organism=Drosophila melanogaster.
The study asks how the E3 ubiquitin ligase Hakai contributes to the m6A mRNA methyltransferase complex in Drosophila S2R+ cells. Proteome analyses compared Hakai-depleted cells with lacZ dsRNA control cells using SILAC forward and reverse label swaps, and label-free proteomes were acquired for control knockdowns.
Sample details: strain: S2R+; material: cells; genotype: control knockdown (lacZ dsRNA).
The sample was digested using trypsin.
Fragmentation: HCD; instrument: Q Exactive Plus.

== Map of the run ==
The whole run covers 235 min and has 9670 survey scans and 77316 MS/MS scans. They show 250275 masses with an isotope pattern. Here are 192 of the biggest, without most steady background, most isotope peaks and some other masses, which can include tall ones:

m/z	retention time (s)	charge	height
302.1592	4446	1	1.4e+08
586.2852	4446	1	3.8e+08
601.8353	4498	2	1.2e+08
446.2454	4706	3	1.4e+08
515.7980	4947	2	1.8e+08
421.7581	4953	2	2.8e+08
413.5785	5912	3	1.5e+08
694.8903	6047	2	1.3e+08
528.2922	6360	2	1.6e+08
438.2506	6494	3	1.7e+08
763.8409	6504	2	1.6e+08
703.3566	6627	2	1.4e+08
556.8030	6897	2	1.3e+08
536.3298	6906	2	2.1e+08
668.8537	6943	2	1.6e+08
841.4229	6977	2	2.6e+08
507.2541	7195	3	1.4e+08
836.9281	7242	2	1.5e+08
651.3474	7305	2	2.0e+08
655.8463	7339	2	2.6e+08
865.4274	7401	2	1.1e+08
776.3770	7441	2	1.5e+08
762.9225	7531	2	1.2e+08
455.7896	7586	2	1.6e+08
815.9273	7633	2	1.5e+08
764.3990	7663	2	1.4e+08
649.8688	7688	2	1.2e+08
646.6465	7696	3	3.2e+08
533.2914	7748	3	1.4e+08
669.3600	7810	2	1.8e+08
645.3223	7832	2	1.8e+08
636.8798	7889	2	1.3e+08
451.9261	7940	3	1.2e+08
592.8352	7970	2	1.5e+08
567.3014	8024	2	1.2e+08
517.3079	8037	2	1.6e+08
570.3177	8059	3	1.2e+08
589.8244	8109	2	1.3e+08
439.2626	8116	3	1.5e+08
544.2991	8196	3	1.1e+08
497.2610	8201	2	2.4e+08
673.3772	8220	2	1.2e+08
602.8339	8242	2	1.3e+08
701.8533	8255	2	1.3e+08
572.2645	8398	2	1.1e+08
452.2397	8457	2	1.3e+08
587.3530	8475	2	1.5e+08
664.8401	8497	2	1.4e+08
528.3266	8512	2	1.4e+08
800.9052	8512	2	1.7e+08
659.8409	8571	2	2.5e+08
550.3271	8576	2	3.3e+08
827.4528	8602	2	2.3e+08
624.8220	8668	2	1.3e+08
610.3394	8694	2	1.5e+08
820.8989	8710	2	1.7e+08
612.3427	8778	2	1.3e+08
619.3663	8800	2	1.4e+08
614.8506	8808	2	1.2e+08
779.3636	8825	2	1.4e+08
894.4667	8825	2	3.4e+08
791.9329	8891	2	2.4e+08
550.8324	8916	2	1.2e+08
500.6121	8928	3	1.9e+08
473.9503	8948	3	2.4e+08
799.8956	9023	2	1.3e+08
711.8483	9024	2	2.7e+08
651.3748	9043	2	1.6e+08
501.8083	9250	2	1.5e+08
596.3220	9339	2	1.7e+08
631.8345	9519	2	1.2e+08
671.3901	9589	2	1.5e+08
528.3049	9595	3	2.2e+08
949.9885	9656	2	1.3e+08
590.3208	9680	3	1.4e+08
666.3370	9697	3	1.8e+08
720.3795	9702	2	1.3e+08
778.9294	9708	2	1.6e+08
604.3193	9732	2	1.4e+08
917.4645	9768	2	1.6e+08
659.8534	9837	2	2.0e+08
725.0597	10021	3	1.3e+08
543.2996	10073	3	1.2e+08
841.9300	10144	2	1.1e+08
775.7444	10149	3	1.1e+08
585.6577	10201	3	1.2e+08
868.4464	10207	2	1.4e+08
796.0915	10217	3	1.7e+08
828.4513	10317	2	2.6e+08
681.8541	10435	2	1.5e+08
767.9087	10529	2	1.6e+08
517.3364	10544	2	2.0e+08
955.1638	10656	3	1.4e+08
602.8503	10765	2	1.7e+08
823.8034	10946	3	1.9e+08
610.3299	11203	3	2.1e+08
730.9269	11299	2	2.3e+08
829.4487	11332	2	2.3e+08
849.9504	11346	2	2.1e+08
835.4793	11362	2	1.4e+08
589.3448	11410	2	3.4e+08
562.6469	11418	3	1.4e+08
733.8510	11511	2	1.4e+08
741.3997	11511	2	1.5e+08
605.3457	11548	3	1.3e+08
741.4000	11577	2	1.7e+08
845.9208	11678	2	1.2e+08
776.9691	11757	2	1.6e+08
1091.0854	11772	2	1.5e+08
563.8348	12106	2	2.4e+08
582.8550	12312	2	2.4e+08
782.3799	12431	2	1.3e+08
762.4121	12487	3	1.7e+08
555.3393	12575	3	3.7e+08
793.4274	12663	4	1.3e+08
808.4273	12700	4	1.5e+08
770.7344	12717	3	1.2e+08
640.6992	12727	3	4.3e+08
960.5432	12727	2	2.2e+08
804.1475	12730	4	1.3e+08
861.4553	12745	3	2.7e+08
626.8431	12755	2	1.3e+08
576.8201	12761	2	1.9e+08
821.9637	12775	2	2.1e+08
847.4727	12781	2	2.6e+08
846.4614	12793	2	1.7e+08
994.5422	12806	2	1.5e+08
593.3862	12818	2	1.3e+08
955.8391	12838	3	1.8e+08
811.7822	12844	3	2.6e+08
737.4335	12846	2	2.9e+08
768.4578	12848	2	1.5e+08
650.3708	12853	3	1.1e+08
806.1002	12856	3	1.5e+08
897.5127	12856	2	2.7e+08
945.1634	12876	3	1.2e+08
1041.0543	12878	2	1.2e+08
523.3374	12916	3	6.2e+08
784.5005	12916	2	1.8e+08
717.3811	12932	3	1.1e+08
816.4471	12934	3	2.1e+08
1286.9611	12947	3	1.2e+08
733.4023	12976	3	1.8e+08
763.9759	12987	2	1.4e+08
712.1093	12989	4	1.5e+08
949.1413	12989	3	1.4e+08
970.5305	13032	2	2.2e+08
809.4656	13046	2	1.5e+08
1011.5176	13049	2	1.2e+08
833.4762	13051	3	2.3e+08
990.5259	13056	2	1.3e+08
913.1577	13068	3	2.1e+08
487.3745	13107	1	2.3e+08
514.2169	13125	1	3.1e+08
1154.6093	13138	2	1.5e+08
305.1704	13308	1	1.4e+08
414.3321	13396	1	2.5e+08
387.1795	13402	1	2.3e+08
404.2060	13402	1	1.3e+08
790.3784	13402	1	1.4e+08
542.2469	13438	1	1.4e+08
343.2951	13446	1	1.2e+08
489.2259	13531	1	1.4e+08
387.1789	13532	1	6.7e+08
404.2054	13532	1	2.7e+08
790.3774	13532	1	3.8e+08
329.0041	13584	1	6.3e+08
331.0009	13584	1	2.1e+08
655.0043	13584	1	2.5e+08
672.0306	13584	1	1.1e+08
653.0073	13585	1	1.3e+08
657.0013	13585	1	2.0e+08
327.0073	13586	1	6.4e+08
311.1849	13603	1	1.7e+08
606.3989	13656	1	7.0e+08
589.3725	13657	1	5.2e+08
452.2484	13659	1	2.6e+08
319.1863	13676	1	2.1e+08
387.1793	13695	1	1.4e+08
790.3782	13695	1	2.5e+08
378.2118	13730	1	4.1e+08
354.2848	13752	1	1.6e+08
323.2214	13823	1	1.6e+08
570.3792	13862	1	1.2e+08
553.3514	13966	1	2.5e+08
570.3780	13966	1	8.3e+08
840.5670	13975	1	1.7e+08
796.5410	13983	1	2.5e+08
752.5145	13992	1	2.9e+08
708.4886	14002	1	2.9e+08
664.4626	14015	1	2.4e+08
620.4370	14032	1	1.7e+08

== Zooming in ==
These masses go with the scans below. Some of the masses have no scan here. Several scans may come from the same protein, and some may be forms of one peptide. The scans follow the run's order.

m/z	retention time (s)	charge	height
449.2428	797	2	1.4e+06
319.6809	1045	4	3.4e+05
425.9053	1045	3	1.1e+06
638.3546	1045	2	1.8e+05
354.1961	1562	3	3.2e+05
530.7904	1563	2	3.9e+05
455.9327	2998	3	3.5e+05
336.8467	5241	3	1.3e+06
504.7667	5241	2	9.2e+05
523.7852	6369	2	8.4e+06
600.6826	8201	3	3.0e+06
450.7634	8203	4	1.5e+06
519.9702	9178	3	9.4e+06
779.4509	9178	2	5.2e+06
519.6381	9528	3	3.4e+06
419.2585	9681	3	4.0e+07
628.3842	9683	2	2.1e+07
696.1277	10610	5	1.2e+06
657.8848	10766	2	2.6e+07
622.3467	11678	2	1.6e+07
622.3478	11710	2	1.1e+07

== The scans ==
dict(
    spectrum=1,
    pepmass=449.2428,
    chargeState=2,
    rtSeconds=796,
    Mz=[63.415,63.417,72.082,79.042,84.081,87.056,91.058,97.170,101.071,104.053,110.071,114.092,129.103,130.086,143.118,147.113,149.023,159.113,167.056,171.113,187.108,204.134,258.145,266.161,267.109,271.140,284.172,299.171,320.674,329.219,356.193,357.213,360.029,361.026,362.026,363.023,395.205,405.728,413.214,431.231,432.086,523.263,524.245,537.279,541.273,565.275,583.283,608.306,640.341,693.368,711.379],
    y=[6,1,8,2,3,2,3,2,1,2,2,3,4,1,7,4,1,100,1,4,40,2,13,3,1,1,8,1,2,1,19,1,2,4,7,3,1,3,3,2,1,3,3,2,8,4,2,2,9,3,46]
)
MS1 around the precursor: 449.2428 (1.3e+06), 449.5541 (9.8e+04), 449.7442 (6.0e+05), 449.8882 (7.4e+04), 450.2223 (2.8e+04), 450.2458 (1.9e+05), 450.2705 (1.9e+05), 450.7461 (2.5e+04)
Matched peaks:
72.082: V immonium
84.081: K-NH3 immonium
101.071: Q immonium
110.071: H immonium
129.103: y1-H2O
130.086: y1-NH3
143.118: internal VA-CO
147.113: y1
159.113: a2
171.113: internal VA
187.108: b2
258.145: b3
266.161: y2-H2O
267.109: internal EH
271.140: y4^2
284.172: y2
299.171: internal AVQ
320.674: y5^2
329.219: a4
356.193: y6^2
357.213: b4
395.205: y3-H2O
405.728: y7^2
413.214: y3
523.263: y4-H2O
524.245: y4-NH3
541.273: y4
640.341: y5
693.368: y6-H2O
711.379: y6
Proposed peptides:
1. SVAVQEHK	0.99
Source protein: Protein unc-13 homolog 4B (stac, Q9VBY8)

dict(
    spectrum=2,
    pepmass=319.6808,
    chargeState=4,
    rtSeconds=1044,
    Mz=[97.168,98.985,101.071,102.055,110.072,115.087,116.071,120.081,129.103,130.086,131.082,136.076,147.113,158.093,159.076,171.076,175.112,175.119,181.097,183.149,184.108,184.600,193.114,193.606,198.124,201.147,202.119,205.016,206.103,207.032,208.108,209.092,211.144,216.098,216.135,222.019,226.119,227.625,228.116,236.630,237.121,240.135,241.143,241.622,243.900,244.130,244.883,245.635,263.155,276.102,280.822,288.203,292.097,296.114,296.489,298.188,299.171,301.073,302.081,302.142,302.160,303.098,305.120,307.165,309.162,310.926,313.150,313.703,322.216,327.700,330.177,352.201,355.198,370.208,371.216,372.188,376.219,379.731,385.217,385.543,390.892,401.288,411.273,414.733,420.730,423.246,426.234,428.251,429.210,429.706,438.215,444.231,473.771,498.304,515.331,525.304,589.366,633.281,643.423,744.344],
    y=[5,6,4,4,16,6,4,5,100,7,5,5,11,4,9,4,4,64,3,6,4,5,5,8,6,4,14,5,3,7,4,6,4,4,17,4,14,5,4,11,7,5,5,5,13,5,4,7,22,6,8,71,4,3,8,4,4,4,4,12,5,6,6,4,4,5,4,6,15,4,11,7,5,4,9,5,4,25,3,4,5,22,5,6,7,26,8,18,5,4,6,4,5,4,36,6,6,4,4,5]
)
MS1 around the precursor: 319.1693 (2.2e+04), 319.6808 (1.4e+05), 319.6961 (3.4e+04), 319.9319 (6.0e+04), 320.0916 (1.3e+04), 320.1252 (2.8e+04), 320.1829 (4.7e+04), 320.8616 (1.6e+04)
Matched peaks:
158.093: y1-NH3
175.119: y1
198.124: b2-H2O
201.147: y3^2
216.135: b2
288.203: y2
313.150: b3-NH3
313.703: y5-NH3^2
322.216: y5^2
330.177: b3
371.216: y6-NH3^2
372.188: b7-H2O^2
379.731: y6^2
401.288: y3
414.733: y7-NH3^2
423.246: y7^2
429.210: b8-H2O^2
429.706: b8-NH3^2
438.215: b8^2
473.771: y8^2
498.304: y4-NH3
515.331: y4
633.281: b6
643.423: y5
Proposed peptides:
1. SKNTSDKNIIR	0.98
Source protein: Protein unc-13 homolog 4B (stac, Q9VBY8)

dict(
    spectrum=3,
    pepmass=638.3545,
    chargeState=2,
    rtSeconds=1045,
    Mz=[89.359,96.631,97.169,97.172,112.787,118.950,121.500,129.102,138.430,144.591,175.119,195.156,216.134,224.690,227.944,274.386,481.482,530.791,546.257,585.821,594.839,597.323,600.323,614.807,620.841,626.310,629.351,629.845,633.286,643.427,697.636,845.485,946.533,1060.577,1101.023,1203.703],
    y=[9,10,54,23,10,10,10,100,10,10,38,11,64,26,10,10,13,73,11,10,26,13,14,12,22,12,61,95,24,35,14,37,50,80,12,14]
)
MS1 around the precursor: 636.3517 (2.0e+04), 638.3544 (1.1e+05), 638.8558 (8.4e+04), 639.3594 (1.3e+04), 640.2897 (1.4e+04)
The same neutral mass as scan 2, at another charge and at about the same time. Shared peaks include that scan's b2, b6, y1 and y5.
Matched peaks:
175.119: y1
216.134: b2
530.791: y9^2
594.839: y10^2
629.351: precursor-H2O^2
629.845: precursor-NH3^2
633.286: b6
643.427: y5
845.485: y7
946.533: y8
1060.577: y9
Proposed peptides:
1. SKNTSDKNIIR	0.99
Source protein: Protein unc-13 homolog 4B (stac, Q9VBY8)

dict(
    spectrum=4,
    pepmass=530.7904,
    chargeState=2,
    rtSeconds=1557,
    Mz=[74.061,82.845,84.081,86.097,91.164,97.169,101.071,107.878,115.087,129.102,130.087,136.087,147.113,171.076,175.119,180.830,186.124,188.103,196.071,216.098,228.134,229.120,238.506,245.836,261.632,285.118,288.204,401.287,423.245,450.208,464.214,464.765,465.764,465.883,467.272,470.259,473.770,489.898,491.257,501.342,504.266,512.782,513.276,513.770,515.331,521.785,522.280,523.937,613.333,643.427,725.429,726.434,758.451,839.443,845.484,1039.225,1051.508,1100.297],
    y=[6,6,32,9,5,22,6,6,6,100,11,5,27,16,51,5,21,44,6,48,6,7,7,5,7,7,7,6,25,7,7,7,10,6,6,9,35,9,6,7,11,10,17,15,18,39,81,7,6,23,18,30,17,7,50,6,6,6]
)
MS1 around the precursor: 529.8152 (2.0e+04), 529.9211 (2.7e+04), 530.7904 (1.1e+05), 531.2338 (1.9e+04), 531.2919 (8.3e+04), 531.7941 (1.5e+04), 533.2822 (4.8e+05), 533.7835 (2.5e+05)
Compared with scan 2, this peptide measures about 215.13 Da lighter. Recurring here: that scan's y1, y2, y3, y4, y5, y7^2 and y8^2.
Matched peaks:
74.061: T immonium
84.081: K-NH3 immonium
86.097: L/I immonium
175.119: y1
188.103: a2
216.098: b2
228.134: internal NI
285.118: b3-H2O
288.204: y2
401.287: y3
423.245: y7^2
464.765: y8-H2O^2
473.770: y8^2
515.331: y4
521.785: precursor-H2O^2
522.280: precursor-NH3^2
643.427: y5
758.451: y6
845.484: y7
Proposed peptides:
1. NTSDKNIIR	0.99
Source protein: Protein unc-13 homolog 4B (stac, Q9VBY8)

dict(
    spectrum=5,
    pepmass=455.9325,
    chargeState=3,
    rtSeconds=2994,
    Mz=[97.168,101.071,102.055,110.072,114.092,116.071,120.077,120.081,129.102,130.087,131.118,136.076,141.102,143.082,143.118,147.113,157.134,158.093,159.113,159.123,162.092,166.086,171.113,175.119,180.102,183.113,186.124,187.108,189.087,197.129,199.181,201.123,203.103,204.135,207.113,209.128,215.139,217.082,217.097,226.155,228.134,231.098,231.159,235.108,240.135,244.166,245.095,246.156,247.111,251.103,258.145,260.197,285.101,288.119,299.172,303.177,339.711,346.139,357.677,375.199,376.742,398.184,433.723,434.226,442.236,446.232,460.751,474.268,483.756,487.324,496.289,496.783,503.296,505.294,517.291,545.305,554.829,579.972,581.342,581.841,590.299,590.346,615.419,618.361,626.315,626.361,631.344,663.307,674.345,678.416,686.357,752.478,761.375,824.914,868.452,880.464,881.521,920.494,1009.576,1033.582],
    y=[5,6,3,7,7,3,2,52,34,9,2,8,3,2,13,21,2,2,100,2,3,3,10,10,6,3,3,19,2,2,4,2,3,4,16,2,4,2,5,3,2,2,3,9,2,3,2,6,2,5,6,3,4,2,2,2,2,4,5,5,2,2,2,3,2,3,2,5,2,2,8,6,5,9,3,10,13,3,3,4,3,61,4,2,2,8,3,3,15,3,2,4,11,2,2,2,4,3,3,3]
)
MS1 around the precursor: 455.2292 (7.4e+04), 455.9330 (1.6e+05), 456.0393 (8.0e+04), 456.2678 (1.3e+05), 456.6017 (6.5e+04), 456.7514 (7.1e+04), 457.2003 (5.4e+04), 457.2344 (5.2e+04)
Against scan 1, this peptide measures about 468.30 Da heavier. Shared peaks include that scan's b2, b3 and y1. Moved by the same mass, divided by the ion's charge: that scan's y2 to 752.478 (y6 here), y3 to 881.521 (y7 here), y4 to 1009.576 (y8 here), y4^2 to 505.294 (y8^2 here), y5^2 to 554.829 (y9^2 here).
Matched peaks:
101.071: Q immonium
102.055: E immonium
110.072: H immonium
129.102: y1-H2O
130.087: y1-NH3
143.118: internal VA-CO
147.113: y1
159.113: a2
171.113: internal VA
187.108: b2
228.134: internal VQ
240.135: b3-H2O
244.166: y4^2
258.145: b3
260.197: y2
299.172: internal AVQ
376.742: y6^2
487.324: y4
496.289: y8-H2O^2
496.783: y8-NH3^2
505.294: y8^2
554.829: y9^2
581.342: y10-H2O^2
581.841: y10-H2O^2+i
590.346: y10^2
615.419: y5
752.478: y6
881.521: y7
1009.576: y8
Proposed peptides:
1. SVAVQEHKNLLK	0.99
Source protein: Protein unc-13 homolog 4B (stac, Q9VBY8)
Further peaks fit a co-eluting peptide: FSEAVEAR, charge 2, m/z 454.73; its peaks: y1 175.119, b2 235.108, y2 246.156, y3 375.199, y4 474.268, y5 545.305, y6 674.345, y7 761.375

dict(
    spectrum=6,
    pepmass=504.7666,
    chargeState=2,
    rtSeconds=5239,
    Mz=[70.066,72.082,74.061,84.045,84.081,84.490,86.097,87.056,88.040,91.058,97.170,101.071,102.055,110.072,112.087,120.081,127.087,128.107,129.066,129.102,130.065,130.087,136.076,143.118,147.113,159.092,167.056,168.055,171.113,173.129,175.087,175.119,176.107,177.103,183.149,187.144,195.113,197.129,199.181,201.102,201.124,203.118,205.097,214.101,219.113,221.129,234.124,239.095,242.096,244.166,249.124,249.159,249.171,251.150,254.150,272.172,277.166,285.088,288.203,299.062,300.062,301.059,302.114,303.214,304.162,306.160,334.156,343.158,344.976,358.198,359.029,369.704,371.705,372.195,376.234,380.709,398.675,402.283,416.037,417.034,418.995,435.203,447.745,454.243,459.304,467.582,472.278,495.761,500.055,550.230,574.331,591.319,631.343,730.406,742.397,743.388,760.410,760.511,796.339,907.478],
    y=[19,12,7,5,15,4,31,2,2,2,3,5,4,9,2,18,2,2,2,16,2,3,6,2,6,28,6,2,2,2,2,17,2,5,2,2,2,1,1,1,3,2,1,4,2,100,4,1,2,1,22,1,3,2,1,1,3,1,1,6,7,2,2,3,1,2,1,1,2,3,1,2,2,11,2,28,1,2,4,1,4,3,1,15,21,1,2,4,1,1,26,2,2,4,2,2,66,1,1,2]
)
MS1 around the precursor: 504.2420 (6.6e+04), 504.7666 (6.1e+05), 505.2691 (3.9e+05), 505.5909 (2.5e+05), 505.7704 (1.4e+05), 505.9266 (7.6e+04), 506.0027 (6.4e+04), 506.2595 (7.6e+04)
Matched peaks:
72.082: V immonium
74.061: a1
84.081: K-NH3 immonium
88.040: D immonium
112.087: R-NH3 immonium
120.081: F immonium
159.092: W immonium
175.119: y1
221.129: a2
249.124: b2
302.114: internal WD
303.214: y2
306.160: internal FW-CO
334.156: internal FW
371.705: y6-H2O^2
372.195: y6-NH3^2
380.709: y6^2
402.283: y3
435.203: b3
454.243: y7^2
459.304: y4
495.761: precursor-H2O^2
550.230: b4
574.331: y5
742.397: y6-H2O
743.388: y6-NH3
760.410: y6
907.478: y7
Proposed peptides:
1. TFWDGVKR	0.99
Source protein: Protein unc-13 homolog 4B (stac, Q9VBY8)

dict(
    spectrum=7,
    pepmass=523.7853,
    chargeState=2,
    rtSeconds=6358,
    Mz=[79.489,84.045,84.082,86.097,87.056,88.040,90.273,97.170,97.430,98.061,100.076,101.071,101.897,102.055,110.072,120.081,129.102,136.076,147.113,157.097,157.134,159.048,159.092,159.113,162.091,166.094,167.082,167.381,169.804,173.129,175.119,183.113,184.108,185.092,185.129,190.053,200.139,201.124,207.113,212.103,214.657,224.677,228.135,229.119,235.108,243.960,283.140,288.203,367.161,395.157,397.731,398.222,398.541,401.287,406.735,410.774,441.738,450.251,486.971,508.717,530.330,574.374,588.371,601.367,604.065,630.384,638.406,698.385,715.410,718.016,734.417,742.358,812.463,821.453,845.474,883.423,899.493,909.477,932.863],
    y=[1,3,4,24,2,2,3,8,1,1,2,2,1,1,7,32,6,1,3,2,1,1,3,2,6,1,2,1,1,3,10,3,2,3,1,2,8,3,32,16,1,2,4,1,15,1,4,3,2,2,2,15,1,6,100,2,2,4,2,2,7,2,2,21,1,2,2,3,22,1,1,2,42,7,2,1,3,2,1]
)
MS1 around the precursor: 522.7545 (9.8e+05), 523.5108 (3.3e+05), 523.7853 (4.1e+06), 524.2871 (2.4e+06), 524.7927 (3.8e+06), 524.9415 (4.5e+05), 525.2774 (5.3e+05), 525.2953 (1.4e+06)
Matched peaks:
84.045: E-H2O immonium
86.097: L/I immonium
87.056: N immonium
102.055: E immonium
120.081: F immonium
157.097: internal SP-CO
167.082: internal SP-H2O
175.119: y1
184.108: internal PN-CO
185.092: internal SP
207.113: a2
212.103: internal PN
235.108: b2
283.140: internal PNA
288.203: y2
397.731: y7-H2O^2
398.222: y7-NH3^2
401.287: y3
406.735: y7^2
441.738: y8-NH3^2
450.251: y8^2
530.330: y4
601.367: y5
698.385: y6-NH3
715.410: y6
812.463: y7
899.493: y8
Proposed peptides:
1. FSPNAELIR	0.99
Source protein: Protein unc-13 homolog 4B (stac, Q9VBY8)

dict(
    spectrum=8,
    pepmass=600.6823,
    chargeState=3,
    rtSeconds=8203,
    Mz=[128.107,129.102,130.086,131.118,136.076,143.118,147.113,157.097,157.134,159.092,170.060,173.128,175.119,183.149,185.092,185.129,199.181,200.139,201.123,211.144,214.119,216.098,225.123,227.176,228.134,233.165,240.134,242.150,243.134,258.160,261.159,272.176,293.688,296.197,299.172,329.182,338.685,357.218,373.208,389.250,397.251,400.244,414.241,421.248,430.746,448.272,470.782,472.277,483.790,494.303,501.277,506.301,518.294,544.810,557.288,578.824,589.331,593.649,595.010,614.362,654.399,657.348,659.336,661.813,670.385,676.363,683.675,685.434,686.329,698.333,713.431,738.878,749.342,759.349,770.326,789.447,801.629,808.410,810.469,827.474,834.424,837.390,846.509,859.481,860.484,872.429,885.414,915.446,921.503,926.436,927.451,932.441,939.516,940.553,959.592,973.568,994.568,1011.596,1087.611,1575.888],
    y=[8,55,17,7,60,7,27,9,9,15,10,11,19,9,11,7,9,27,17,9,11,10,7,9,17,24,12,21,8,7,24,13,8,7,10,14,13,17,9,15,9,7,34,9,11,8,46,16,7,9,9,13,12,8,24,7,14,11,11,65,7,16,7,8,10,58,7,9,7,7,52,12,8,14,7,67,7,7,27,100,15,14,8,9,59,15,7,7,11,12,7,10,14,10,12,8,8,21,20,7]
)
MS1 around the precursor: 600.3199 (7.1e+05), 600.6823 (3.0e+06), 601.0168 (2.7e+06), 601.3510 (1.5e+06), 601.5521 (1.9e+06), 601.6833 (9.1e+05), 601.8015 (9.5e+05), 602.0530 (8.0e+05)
Matched peaks:
129.102: y1-H2O
130.086: y1-NH3
147.113: y1
157.134: internal LA-CO
173.128: internal SL-CO
185.129: internal LA
199.181: internal LL-CO
200.139: internal NL-CO
201.123: internal SL
214.119: internal VN
227.176: internal LL
228.134: internal NL
261.159: y2
299.172: b6-NH3^2
329.182: internal AEK
338.685: y6^2
357.218: b7^2
389.250: y3
414.241: b8^2
430.746: y8^2
470.782: b9^2
501.277: b5
506.301: b10^2
518.294: y4
589.331: y5
595.010: precursor-NH3^3
614.362: b6
659.336: y6-NH3
676.363: y6
685.434: a7
713.431: b7
789.447: y7
827.474: b8
860.484: y8
940.553: b9
973.568: y9
994.568: b10-NH3
1011.596: b10
1087.611: y10
Proposed peptides:
1. SRGSLLVNLALSAEKNK	0.99
Source protein: Protein unc-13 homolog 4B (stac, Q9VBY8)

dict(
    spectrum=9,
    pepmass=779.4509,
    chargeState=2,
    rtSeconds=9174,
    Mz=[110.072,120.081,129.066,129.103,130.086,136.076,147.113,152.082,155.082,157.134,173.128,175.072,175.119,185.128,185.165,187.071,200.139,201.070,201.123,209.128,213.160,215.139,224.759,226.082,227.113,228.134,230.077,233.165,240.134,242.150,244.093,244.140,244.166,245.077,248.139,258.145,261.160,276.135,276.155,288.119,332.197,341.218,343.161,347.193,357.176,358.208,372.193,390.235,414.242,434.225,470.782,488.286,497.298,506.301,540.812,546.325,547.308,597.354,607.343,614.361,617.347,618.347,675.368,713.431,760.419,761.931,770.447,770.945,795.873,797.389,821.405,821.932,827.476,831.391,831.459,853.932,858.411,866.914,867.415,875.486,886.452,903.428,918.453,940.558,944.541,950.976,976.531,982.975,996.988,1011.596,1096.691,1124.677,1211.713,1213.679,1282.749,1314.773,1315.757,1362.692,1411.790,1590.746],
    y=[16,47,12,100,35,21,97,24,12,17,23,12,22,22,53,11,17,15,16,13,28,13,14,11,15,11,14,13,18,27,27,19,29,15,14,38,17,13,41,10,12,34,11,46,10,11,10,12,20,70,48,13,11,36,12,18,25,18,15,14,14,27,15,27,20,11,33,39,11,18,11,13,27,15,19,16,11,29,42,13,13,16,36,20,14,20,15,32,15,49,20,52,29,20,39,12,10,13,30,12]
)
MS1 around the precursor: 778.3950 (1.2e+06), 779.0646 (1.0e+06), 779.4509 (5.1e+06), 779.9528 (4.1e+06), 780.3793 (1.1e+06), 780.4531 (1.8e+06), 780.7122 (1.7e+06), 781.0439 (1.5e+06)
Relative to scan 8, this peptide measures about 242.14 Da lighter. Shared peaks include that scan's b7, b8, b8^2, b9, b9^2, b10, b10^2 and y1. Shifted by that mass: that scan's y4 to 276.155 (y2 here), y5 to 347.193 (y3 here), y6 to 434.225 (y4 here), y7 to 547.308 (y5 here), y8 to 618.347 (y6 here).
Matched peaks:
129.103: y1-H2O
130.086: y1-NH3
147.113: y1
157.134: internal LA-CO
173.128: internal SL-CO
185.128: internal LA
200.139: internal NL-CO
201.123: internal SL
227.113: b2-NH3
228.134: internal NL
244.140: b2
258.145: y2-H2O
276.155: y2
288.119: internal SAE
347.193: y3
414.242: b8^2
434.225: y4
470.782: b9^2
497.298: b10-H2O^2
506.301: b10^2
547.308: y5
597.354: b12-H2O^2
614.361: b6
618.347: y6
713.431: b7
770.447: precursor-H2O^2
770.945: precursor-NH3^2
827.476: b8
940.558: b9
944.541: y9
1011.596: b10
1096.691: a11
1124.677: b11
1211.713: b12
1282.749: b13
1314.773: y13
1411.790: b14
Proposed peptides:
1. SRGSLLVNLALSAEK	0.99
Source protein: Protein unc-13 homolog 4B (stac, Q9VBY8)
Further peaks fit a co-eluting peptide: VLQFIAAC(+125.05)SGNQTTVEGVKDK, charge 3, m/z 778.40; its peaks: b2 213.160, b3 341.218, y3 390.235, b4 488.286, y5 546.325, y6 675.368, y8 875.486, y9 976.531, y13 1362.692, y14 1590.746

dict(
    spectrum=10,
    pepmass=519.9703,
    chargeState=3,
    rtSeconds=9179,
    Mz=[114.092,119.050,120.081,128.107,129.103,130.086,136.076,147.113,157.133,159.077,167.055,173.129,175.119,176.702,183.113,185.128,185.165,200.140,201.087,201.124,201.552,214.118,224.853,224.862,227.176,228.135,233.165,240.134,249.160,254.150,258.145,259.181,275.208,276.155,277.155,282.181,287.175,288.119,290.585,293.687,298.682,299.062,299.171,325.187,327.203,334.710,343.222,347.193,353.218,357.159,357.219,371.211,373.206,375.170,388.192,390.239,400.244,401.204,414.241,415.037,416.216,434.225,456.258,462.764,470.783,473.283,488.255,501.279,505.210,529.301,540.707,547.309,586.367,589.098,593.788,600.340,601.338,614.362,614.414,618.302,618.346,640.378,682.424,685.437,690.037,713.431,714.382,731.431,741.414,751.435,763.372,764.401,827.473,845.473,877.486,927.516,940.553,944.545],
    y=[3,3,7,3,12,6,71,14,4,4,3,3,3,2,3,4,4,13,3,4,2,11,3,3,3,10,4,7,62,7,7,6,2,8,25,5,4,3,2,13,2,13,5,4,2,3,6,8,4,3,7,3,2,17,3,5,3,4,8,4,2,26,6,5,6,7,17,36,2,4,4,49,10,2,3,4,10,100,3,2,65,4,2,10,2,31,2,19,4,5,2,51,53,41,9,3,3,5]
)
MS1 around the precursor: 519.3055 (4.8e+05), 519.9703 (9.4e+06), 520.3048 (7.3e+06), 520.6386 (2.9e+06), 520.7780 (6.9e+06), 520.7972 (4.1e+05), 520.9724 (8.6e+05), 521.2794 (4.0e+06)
The same neutral mass as scan 9, at another charge and at about the same time. Shared peaks include scan 9's b9^2, y1, y2, y3, y4, y5, y6 and y9.
Matched peaks:
129.103: y1-H2O
130.086: y1-NH3
147.113: y1
157.133: internal LA-CO
159.077: internal SA
173.129: internal SL-CO
183.113: internal SL-H2O
185.128: internal LA
200.140: internal NL-CO
201.087: internal AE
201.124: internal SL
214.118: internal VN
227.176: internal LL
228.135: internal NL
258.145: y2-H2O
276.155: y2
288.119: internal SAE
298.682: b6-H2O^2
299.171: b6-NH3^2
327.203: internal LVN
347.193: y3
357.219: b7^2
388.192: b4
401.204: internal LSAE
414.241: b8^2
416.216: y4-H2O
434.225: y4
470.783: b9^2
473.283: a5
501.279: b5
529.301: y5-H2O
547.309: y5
586.367: a6
600.340: y6-H2O
614.362: b6
618.346: y6
685.437: a7
713.431: b7
731.431: y7
827.473: b8
845.473: y8
927.516: y9-NH3
940.553: b9
944.545: y9
Proposed peptides:
1. SRGSLLVNLALSAEK	0.99
Source protein: Protein unc-13 homolog 4B (stac, Q9VBY8)
Further peaks fit a co-eluting peptide: YLYIIC(+125.05)K, charge 2, m/z 520.78; its peaks: b2 277.155, y2 375.170, y3 488.255, y4 601.338, y5 764.401, y6 877.486

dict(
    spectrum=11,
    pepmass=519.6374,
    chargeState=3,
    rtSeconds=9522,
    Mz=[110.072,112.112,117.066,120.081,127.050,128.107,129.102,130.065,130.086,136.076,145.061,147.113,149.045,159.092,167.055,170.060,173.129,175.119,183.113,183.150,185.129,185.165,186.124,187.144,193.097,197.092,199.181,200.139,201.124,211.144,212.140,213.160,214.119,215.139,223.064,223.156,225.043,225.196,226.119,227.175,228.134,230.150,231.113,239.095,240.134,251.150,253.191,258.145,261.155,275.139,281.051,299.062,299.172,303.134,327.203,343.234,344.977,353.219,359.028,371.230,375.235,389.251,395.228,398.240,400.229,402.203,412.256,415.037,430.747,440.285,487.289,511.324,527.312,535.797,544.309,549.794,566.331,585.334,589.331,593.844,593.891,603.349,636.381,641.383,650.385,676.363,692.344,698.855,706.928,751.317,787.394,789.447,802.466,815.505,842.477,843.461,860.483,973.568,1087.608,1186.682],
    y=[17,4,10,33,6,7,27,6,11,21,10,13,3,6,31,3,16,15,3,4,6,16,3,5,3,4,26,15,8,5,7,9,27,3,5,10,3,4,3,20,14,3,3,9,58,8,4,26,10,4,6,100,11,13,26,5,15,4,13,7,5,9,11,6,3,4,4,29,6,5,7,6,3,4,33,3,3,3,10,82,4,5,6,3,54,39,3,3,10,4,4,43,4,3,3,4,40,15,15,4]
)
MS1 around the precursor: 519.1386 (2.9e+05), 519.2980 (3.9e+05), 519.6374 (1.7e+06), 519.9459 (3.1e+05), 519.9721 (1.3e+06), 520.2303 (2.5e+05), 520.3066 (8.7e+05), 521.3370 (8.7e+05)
Compared with scan 8, the neutral mass is about 243.13 Da lighter. The peaks in common include scan 8's y3, y5, y6, y7, y8, y8^2, y9 and y10. Moved by the same mass: that scan's b5 to 258.145 (b3 here), b6 to 371.230 (b4 here).
Matched peaks:
117.066: a2
127.050: b2-H2O
129.102: y1-H2O
130.086: y1-NH3
145.061: b2
147.113: y1
173.129: internal SL-CO
183.113: internal SL-H2O
185.129: internal LA
185.165: internal LV-CO
186.124: internal VN-CO
199.181: internal LL-CO
200.139: internal NL-CO
201.124: internal SL
213.160: internal LV
214.119: internal VN
227.175: internal LL
228.134: internal NL
230.150: a3
240.134: b3-H2O
258.145: b3
261.155: y2
299.172: internal NLA
327.203: internal LVN
343.234: a4
353.219: b4-H2O
371.230: b4
389.251: y3
395.228: y7^2
398.240: internal VNLA
412.256: internal NLAL
430.747: y8^2
440.285: internal LLVN
487.289: y9^2
535.797: y10-NH3^2
544.309: y10^2
566.331: b6-H2O
585.334: y11-NH3^2
589.331: y5
593.844: y11^2
641.383: y12-H2O^2
650.385: y12^2
676.363: y6
706.928: y13^2
789.447: y7
842.477: y8-H2O
843.461: y8-NH3
860.483: y8
973.568: y9
1087.608: y10
1186.682: y11
Proposed peptides:
1. GSLLVNLALSAEKNK	0.99
Source protein: Protein unc-13 homolog 4B (stac, Q9VBY8)

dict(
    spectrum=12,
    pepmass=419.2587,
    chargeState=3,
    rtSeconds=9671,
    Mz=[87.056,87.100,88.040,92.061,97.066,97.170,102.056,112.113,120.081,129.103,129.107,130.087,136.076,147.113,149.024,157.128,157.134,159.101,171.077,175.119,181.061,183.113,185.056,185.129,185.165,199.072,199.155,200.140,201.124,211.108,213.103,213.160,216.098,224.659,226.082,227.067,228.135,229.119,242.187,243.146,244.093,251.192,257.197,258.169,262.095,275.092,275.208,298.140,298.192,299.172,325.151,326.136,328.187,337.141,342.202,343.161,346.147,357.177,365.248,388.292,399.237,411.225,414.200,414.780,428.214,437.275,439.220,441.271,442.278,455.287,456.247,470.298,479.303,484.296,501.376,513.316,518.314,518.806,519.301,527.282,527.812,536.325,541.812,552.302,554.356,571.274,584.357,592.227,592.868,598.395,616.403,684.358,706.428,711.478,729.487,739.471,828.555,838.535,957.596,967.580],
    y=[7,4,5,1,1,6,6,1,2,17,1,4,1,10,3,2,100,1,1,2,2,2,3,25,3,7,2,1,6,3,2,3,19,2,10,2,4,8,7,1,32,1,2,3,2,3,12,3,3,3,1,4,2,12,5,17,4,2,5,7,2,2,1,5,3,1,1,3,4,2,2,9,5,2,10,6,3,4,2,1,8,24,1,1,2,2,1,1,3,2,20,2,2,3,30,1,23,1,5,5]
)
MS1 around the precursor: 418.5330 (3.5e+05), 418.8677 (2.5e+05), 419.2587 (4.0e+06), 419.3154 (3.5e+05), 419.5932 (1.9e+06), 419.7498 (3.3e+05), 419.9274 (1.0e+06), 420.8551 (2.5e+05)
Matched peaks:
87.056: N immonium
88.040: D immonium
102.056: E immonium
129.103: y1-H2O
130.087: y1-NH3
147.113: y1
157.134: a2
185.129: b2
185.165: internal VL-CO
200.140: internal LN-CO
201.124: internal EV-CO
211.108: internal EV-H2O
213.160: internal VL
216.098: internal NE-CO
226.082: internal NE-H2O
228.135: internal LN
229.119: internal EV
242.187: internal LK
244.093: internal NE
251.192: y4^2
257.197: y2-H2O
275.208: y2
299.172: b3
325.151: internal NEV-H2O
328.187: internal VLD
342.202: internal EVL
343.161: internal NEV
357.177: internal LNE
365.248: y6^2
388.292: y3
414.780: y7^2
428.214: b4
441.271: internal VLDI
455.287: internal LDIL
456.247: internal LNEV
470.298: y8-H2O^2
479.303: y8^2
501.376: y4
527.282: b5
527.812: y9-NH3^2
536.325: y9^2
584.357: y10-NH3^2
592.868: y10^2
598.395: y5-H2O
616.403: y5
711.478: y6-H2O
729.487: y6
828.555: y7
957.596: y8
Proposed peptides:
1. ALNEVLDILKK	0.99
Source protein: Protein unc-13 homolog 4B (stac, Q9VBY8)

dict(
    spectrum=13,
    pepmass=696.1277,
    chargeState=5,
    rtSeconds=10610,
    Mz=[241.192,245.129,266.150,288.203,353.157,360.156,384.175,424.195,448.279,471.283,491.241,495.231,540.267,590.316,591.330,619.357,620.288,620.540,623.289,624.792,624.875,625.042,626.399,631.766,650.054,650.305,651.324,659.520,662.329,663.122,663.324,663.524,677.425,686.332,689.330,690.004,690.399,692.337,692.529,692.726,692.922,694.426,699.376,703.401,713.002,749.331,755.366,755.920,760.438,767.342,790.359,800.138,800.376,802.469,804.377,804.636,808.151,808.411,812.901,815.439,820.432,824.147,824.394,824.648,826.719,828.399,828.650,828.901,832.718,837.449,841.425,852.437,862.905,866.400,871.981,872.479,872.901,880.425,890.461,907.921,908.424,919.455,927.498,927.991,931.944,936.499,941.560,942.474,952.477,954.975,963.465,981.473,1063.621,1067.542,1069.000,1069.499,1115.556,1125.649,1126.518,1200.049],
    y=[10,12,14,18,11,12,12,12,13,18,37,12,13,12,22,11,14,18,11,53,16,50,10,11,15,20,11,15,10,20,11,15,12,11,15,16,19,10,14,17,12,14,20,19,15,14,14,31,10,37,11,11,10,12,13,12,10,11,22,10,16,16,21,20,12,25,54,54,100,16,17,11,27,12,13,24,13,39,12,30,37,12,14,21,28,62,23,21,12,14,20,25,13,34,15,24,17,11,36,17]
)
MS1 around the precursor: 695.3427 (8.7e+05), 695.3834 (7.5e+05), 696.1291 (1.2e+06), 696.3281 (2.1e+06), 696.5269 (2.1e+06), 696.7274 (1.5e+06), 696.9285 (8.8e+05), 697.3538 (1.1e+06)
Matched peaks:
353.157: b3
360.156: internal PFD
384.175: b8^2
424.195: b4
491.241: b10^2
495.231: b5
623.289: b6
651.324: y5
662.329: y11^2
692.529: precursor-H2O^5
692.726: precursor-NH3^5
692.922: precursor-NH3^5+i
713.002: y17^3
749.331: b8-H2O
755.366: y12^2
767.342: b8
800.376: y19^3
832.718: y20^3
852.437: a9
862.905: y14^2
866.400: y21^3
880.425: b9
919.455: y15^2
952.477: y8
954.975: y16^2
963.465: b10-H2O
981.473: b10
1069.000: y17^2
1069.499: y17^2+i
1115.556: y9
1126.518: y18^2
1200.049: y19^2
Proposed peptides:
1. SQHAAQSGLTPFDC(+125.05)ALSQWHAYSTIHETHK	0.99
Source protein: Protein unc-13 homolog 4B (stac, Q9VBY8)

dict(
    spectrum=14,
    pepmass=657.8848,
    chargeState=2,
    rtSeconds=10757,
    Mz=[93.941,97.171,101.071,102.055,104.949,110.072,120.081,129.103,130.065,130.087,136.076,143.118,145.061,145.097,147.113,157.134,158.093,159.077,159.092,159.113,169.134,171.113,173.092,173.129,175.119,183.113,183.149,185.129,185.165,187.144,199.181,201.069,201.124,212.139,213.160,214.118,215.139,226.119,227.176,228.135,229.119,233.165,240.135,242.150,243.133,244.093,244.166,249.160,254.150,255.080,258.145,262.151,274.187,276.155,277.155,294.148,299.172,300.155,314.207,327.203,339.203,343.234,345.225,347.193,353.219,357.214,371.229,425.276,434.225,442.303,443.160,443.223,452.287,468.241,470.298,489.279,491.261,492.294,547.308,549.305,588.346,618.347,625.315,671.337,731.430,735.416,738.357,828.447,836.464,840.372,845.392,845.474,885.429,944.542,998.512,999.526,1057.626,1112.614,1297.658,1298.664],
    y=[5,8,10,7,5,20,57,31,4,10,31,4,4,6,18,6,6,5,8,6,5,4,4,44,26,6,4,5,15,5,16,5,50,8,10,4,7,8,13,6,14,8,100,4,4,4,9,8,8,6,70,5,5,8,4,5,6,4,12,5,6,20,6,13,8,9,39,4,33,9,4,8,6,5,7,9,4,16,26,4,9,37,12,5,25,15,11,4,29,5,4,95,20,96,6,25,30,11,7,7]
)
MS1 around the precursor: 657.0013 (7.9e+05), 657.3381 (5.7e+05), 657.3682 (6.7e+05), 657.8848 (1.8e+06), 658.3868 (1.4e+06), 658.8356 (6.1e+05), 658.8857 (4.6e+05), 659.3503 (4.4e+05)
Compared with scan 11, this peptide measures about 242.14 Da lighter. Shared peaks include that scan's b2, b3, b4 and y1. Moved by the same mass: that scan's y5 to 347.193 (y3 here), y6 to 434.225 (y4 here), y7 to 547.308 (y5 here), y8 to 618.347 (y6 here), y9 to 731.430 (y7 here).
Matched peaks:
102.055: E immonium
129.103: y1-H2O
130.087: y1-NH3
145.061: b2
147.113: y1
157.134: internal LA-CO
159.077: internal SA
173.129: internal SL-CO
183.113: internal SL-H2O
185.129: internal LA
185.165: internal LV-CO
199.181: internal LL-CO
201.124: internal SL
213.160: internal LV
214.118: internal VN
227.176: internal LL
228.135: internal NL
240.135: b3-H2O
258.145: b3
276.155: y2
299.172: internal NLA
314.207: internal SLL
327.203: internal LVN
343.234: a4
347.193: y3
353.219: b4-H2O
357.214: y7-H2O^2
371.229: b4
434.225: y4
442.303: a5
452.287: b5-H2O
470.298: b5
547.308: y5
618.347: y6
731.430: y7
828.447: y8-NH3
845.474: y8
944.542: y9
1057.626: y10
Proposed peptides:
1. GSLLVNLALSAEK	0.99
Source protein: Protein unc-13 homolog 4B (stac, Q9VBY8)

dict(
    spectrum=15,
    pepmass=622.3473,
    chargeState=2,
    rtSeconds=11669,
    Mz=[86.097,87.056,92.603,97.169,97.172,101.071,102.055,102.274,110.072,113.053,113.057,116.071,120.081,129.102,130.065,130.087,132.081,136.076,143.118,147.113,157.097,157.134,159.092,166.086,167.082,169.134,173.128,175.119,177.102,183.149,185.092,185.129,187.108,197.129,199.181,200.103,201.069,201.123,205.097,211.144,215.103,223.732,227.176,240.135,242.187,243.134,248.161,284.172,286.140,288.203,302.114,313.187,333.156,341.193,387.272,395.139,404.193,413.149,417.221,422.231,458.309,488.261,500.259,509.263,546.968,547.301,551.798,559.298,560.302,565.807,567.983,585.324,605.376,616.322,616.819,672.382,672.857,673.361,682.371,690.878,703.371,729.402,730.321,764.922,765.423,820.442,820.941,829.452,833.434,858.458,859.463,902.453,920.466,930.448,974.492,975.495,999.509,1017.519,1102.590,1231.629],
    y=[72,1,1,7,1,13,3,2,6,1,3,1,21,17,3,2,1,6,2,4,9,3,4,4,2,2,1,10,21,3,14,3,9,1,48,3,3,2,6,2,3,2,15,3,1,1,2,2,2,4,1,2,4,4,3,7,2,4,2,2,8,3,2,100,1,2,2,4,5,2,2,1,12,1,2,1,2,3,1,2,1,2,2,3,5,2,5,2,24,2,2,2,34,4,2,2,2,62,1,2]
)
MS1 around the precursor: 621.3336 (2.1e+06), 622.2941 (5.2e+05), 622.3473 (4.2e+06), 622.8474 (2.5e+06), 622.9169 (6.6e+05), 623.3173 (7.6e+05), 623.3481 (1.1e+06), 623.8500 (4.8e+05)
Matched peaks:
86.097: L/I immonium
120.081: F immonium
157.097: internal PS-CO
167.082: internal PS-H2O
175.119: y1
183.149: internal LP-CO
185.092: internal PS
199.181: a2
211.144: internal LP
227.176: b2
288.203: y2
387.272: y3
395.139: internal PSC(+125.05)-H2O
413.149: internal PSC(+125.05)
417.221: y6^2
458.309: y4
500.259: y8-H2O^2
509.263: y8^2
565.807: y9^2
605.376: y5
730.321: internal PSC(+125.05)FAV
833.434: y6
902.453: y7-H2O
920.466: y7
999.509: y8-H2O
1017.519: y8
Proposed peptides:
1. LLPSC(+125.05)FAVLR	0.99
Source protein: Protein unc-13 homolog 4B (stac, Q9VBY8)

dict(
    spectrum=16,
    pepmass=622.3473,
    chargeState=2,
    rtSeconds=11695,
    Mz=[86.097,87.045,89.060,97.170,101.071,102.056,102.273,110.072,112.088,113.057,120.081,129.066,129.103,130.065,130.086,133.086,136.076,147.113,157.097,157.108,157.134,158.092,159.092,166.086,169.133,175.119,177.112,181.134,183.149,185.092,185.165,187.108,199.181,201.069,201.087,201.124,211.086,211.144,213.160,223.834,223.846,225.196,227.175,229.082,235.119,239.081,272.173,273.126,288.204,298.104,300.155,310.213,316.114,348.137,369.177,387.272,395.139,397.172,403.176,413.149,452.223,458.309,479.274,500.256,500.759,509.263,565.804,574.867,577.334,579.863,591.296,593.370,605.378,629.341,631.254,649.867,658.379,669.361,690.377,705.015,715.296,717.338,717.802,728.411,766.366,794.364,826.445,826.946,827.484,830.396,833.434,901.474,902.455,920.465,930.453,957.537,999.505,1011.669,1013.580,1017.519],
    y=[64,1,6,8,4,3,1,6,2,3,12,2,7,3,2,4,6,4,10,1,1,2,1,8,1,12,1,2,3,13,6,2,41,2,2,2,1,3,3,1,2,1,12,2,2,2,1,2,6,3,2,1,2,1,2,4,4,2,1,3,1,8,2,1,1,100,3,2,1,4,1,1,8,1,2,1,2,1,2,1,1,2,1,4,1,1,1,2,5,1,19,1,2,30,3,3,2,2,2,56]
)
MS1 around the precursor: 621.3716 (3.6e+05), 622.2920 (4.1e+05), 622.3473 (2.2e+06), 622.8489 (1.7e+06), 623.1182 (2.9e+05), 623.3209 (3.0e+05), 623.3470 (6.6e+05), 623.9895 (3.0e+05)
The same precursor as scan 15 and at about the same time. Recurring here: that scan's y3, y4, y5, y6, y7, y8, y8^2 and y9^2.
Matched peaks:
86.097: L/I immonium
112.088: R-NH3 immonium
120.081: F immonium
157.097: internal PS-CO
157.108: y1-H2O
158.092: y1-NH3
175.119: y1
183.149: internal LP-CO
185.092: internal PS
185.165: internal VL-CO
199.181: a2
211.144: internal LP
213.160: internal VL
227.175: b2
288.204: y2
387.272: y3
395.139: internal PSC(+125.05)-H2O
413.149: internal PSC(+125.05)
452.223: y7-NH3^2
458.309: y4
500.256: y8-H2O^2
500.759: y8-H2O^2+i
509.263: y8^2
565.804: y9^2
605.378: y5
631.254: internal PSC(+125.05)FA
833.434: y6
902.455: y7-H2O
920.465: y7
999.505: y8-H2O
1017.519: y8
Proposed peptides:
1. LLPSC(+125.05)FAVLR	0.99
Source protein: Protein unc-13 homolog 4B (stac, Q9VBY8)

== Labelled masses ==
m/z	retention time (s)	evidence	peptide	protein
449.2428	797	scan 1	SVAVQEHK	stac
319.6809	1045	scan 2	SKNTSDKNIIR	stac
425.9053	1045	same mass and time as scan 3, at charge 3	SKNTSDKNIIR	stac
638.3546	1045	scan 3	SKNTSDKNIIR	stac
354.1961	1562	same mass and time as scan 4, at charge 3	NTSDKNIIR	stac
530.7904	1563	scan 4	NTSDKNIIR	stac
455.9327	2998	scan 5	SVAVQEHKNLLK	stac
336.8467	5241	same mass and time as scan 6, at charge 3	TFWDGVKR	stac
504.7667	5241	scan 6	TFWDGVKR	stac
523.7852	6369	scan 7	FSPNAELIR	stac
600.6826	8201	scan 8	SRGSLLVNLALSAEKNK	stac
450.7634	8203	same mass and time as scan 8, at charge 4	SRGSLLVNLALSAEKNK	stac
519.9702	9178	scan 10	SRGSLLVNLALSAEK	stac
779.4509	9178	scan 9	SRGSLLVNLALSAEK	stac
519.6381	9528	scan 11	GSLLVNLALSAEKNK	stac
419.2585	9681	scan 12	ALNEVLDILKK	stac
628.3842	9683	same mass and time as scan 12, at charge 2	ALNEVLDILKK	stac
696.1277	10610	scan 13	SQHAAQSGLTPFDC(+125.05)ALSQWHAYSTIHETHK	stac
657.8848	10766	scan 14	GSLLVNLALSAEK	stac
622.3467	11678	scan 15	LLPSC(+125.05)FAVLR	stac
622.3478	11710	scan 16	LLPSC(+125.05)FAVLR	stac

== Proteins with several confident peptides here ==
- Scans 1, 2, 3, 4, 5, 6, 7, 8, 9, 10, 11, 12, 13, 14, 15 and 16: 13 peptides of Protein unc-13 homolog 4B (stac, Q9VBY8). These scans cover residues 325-353, 374-412, 441-458 and 462-483 of its 1153 residues.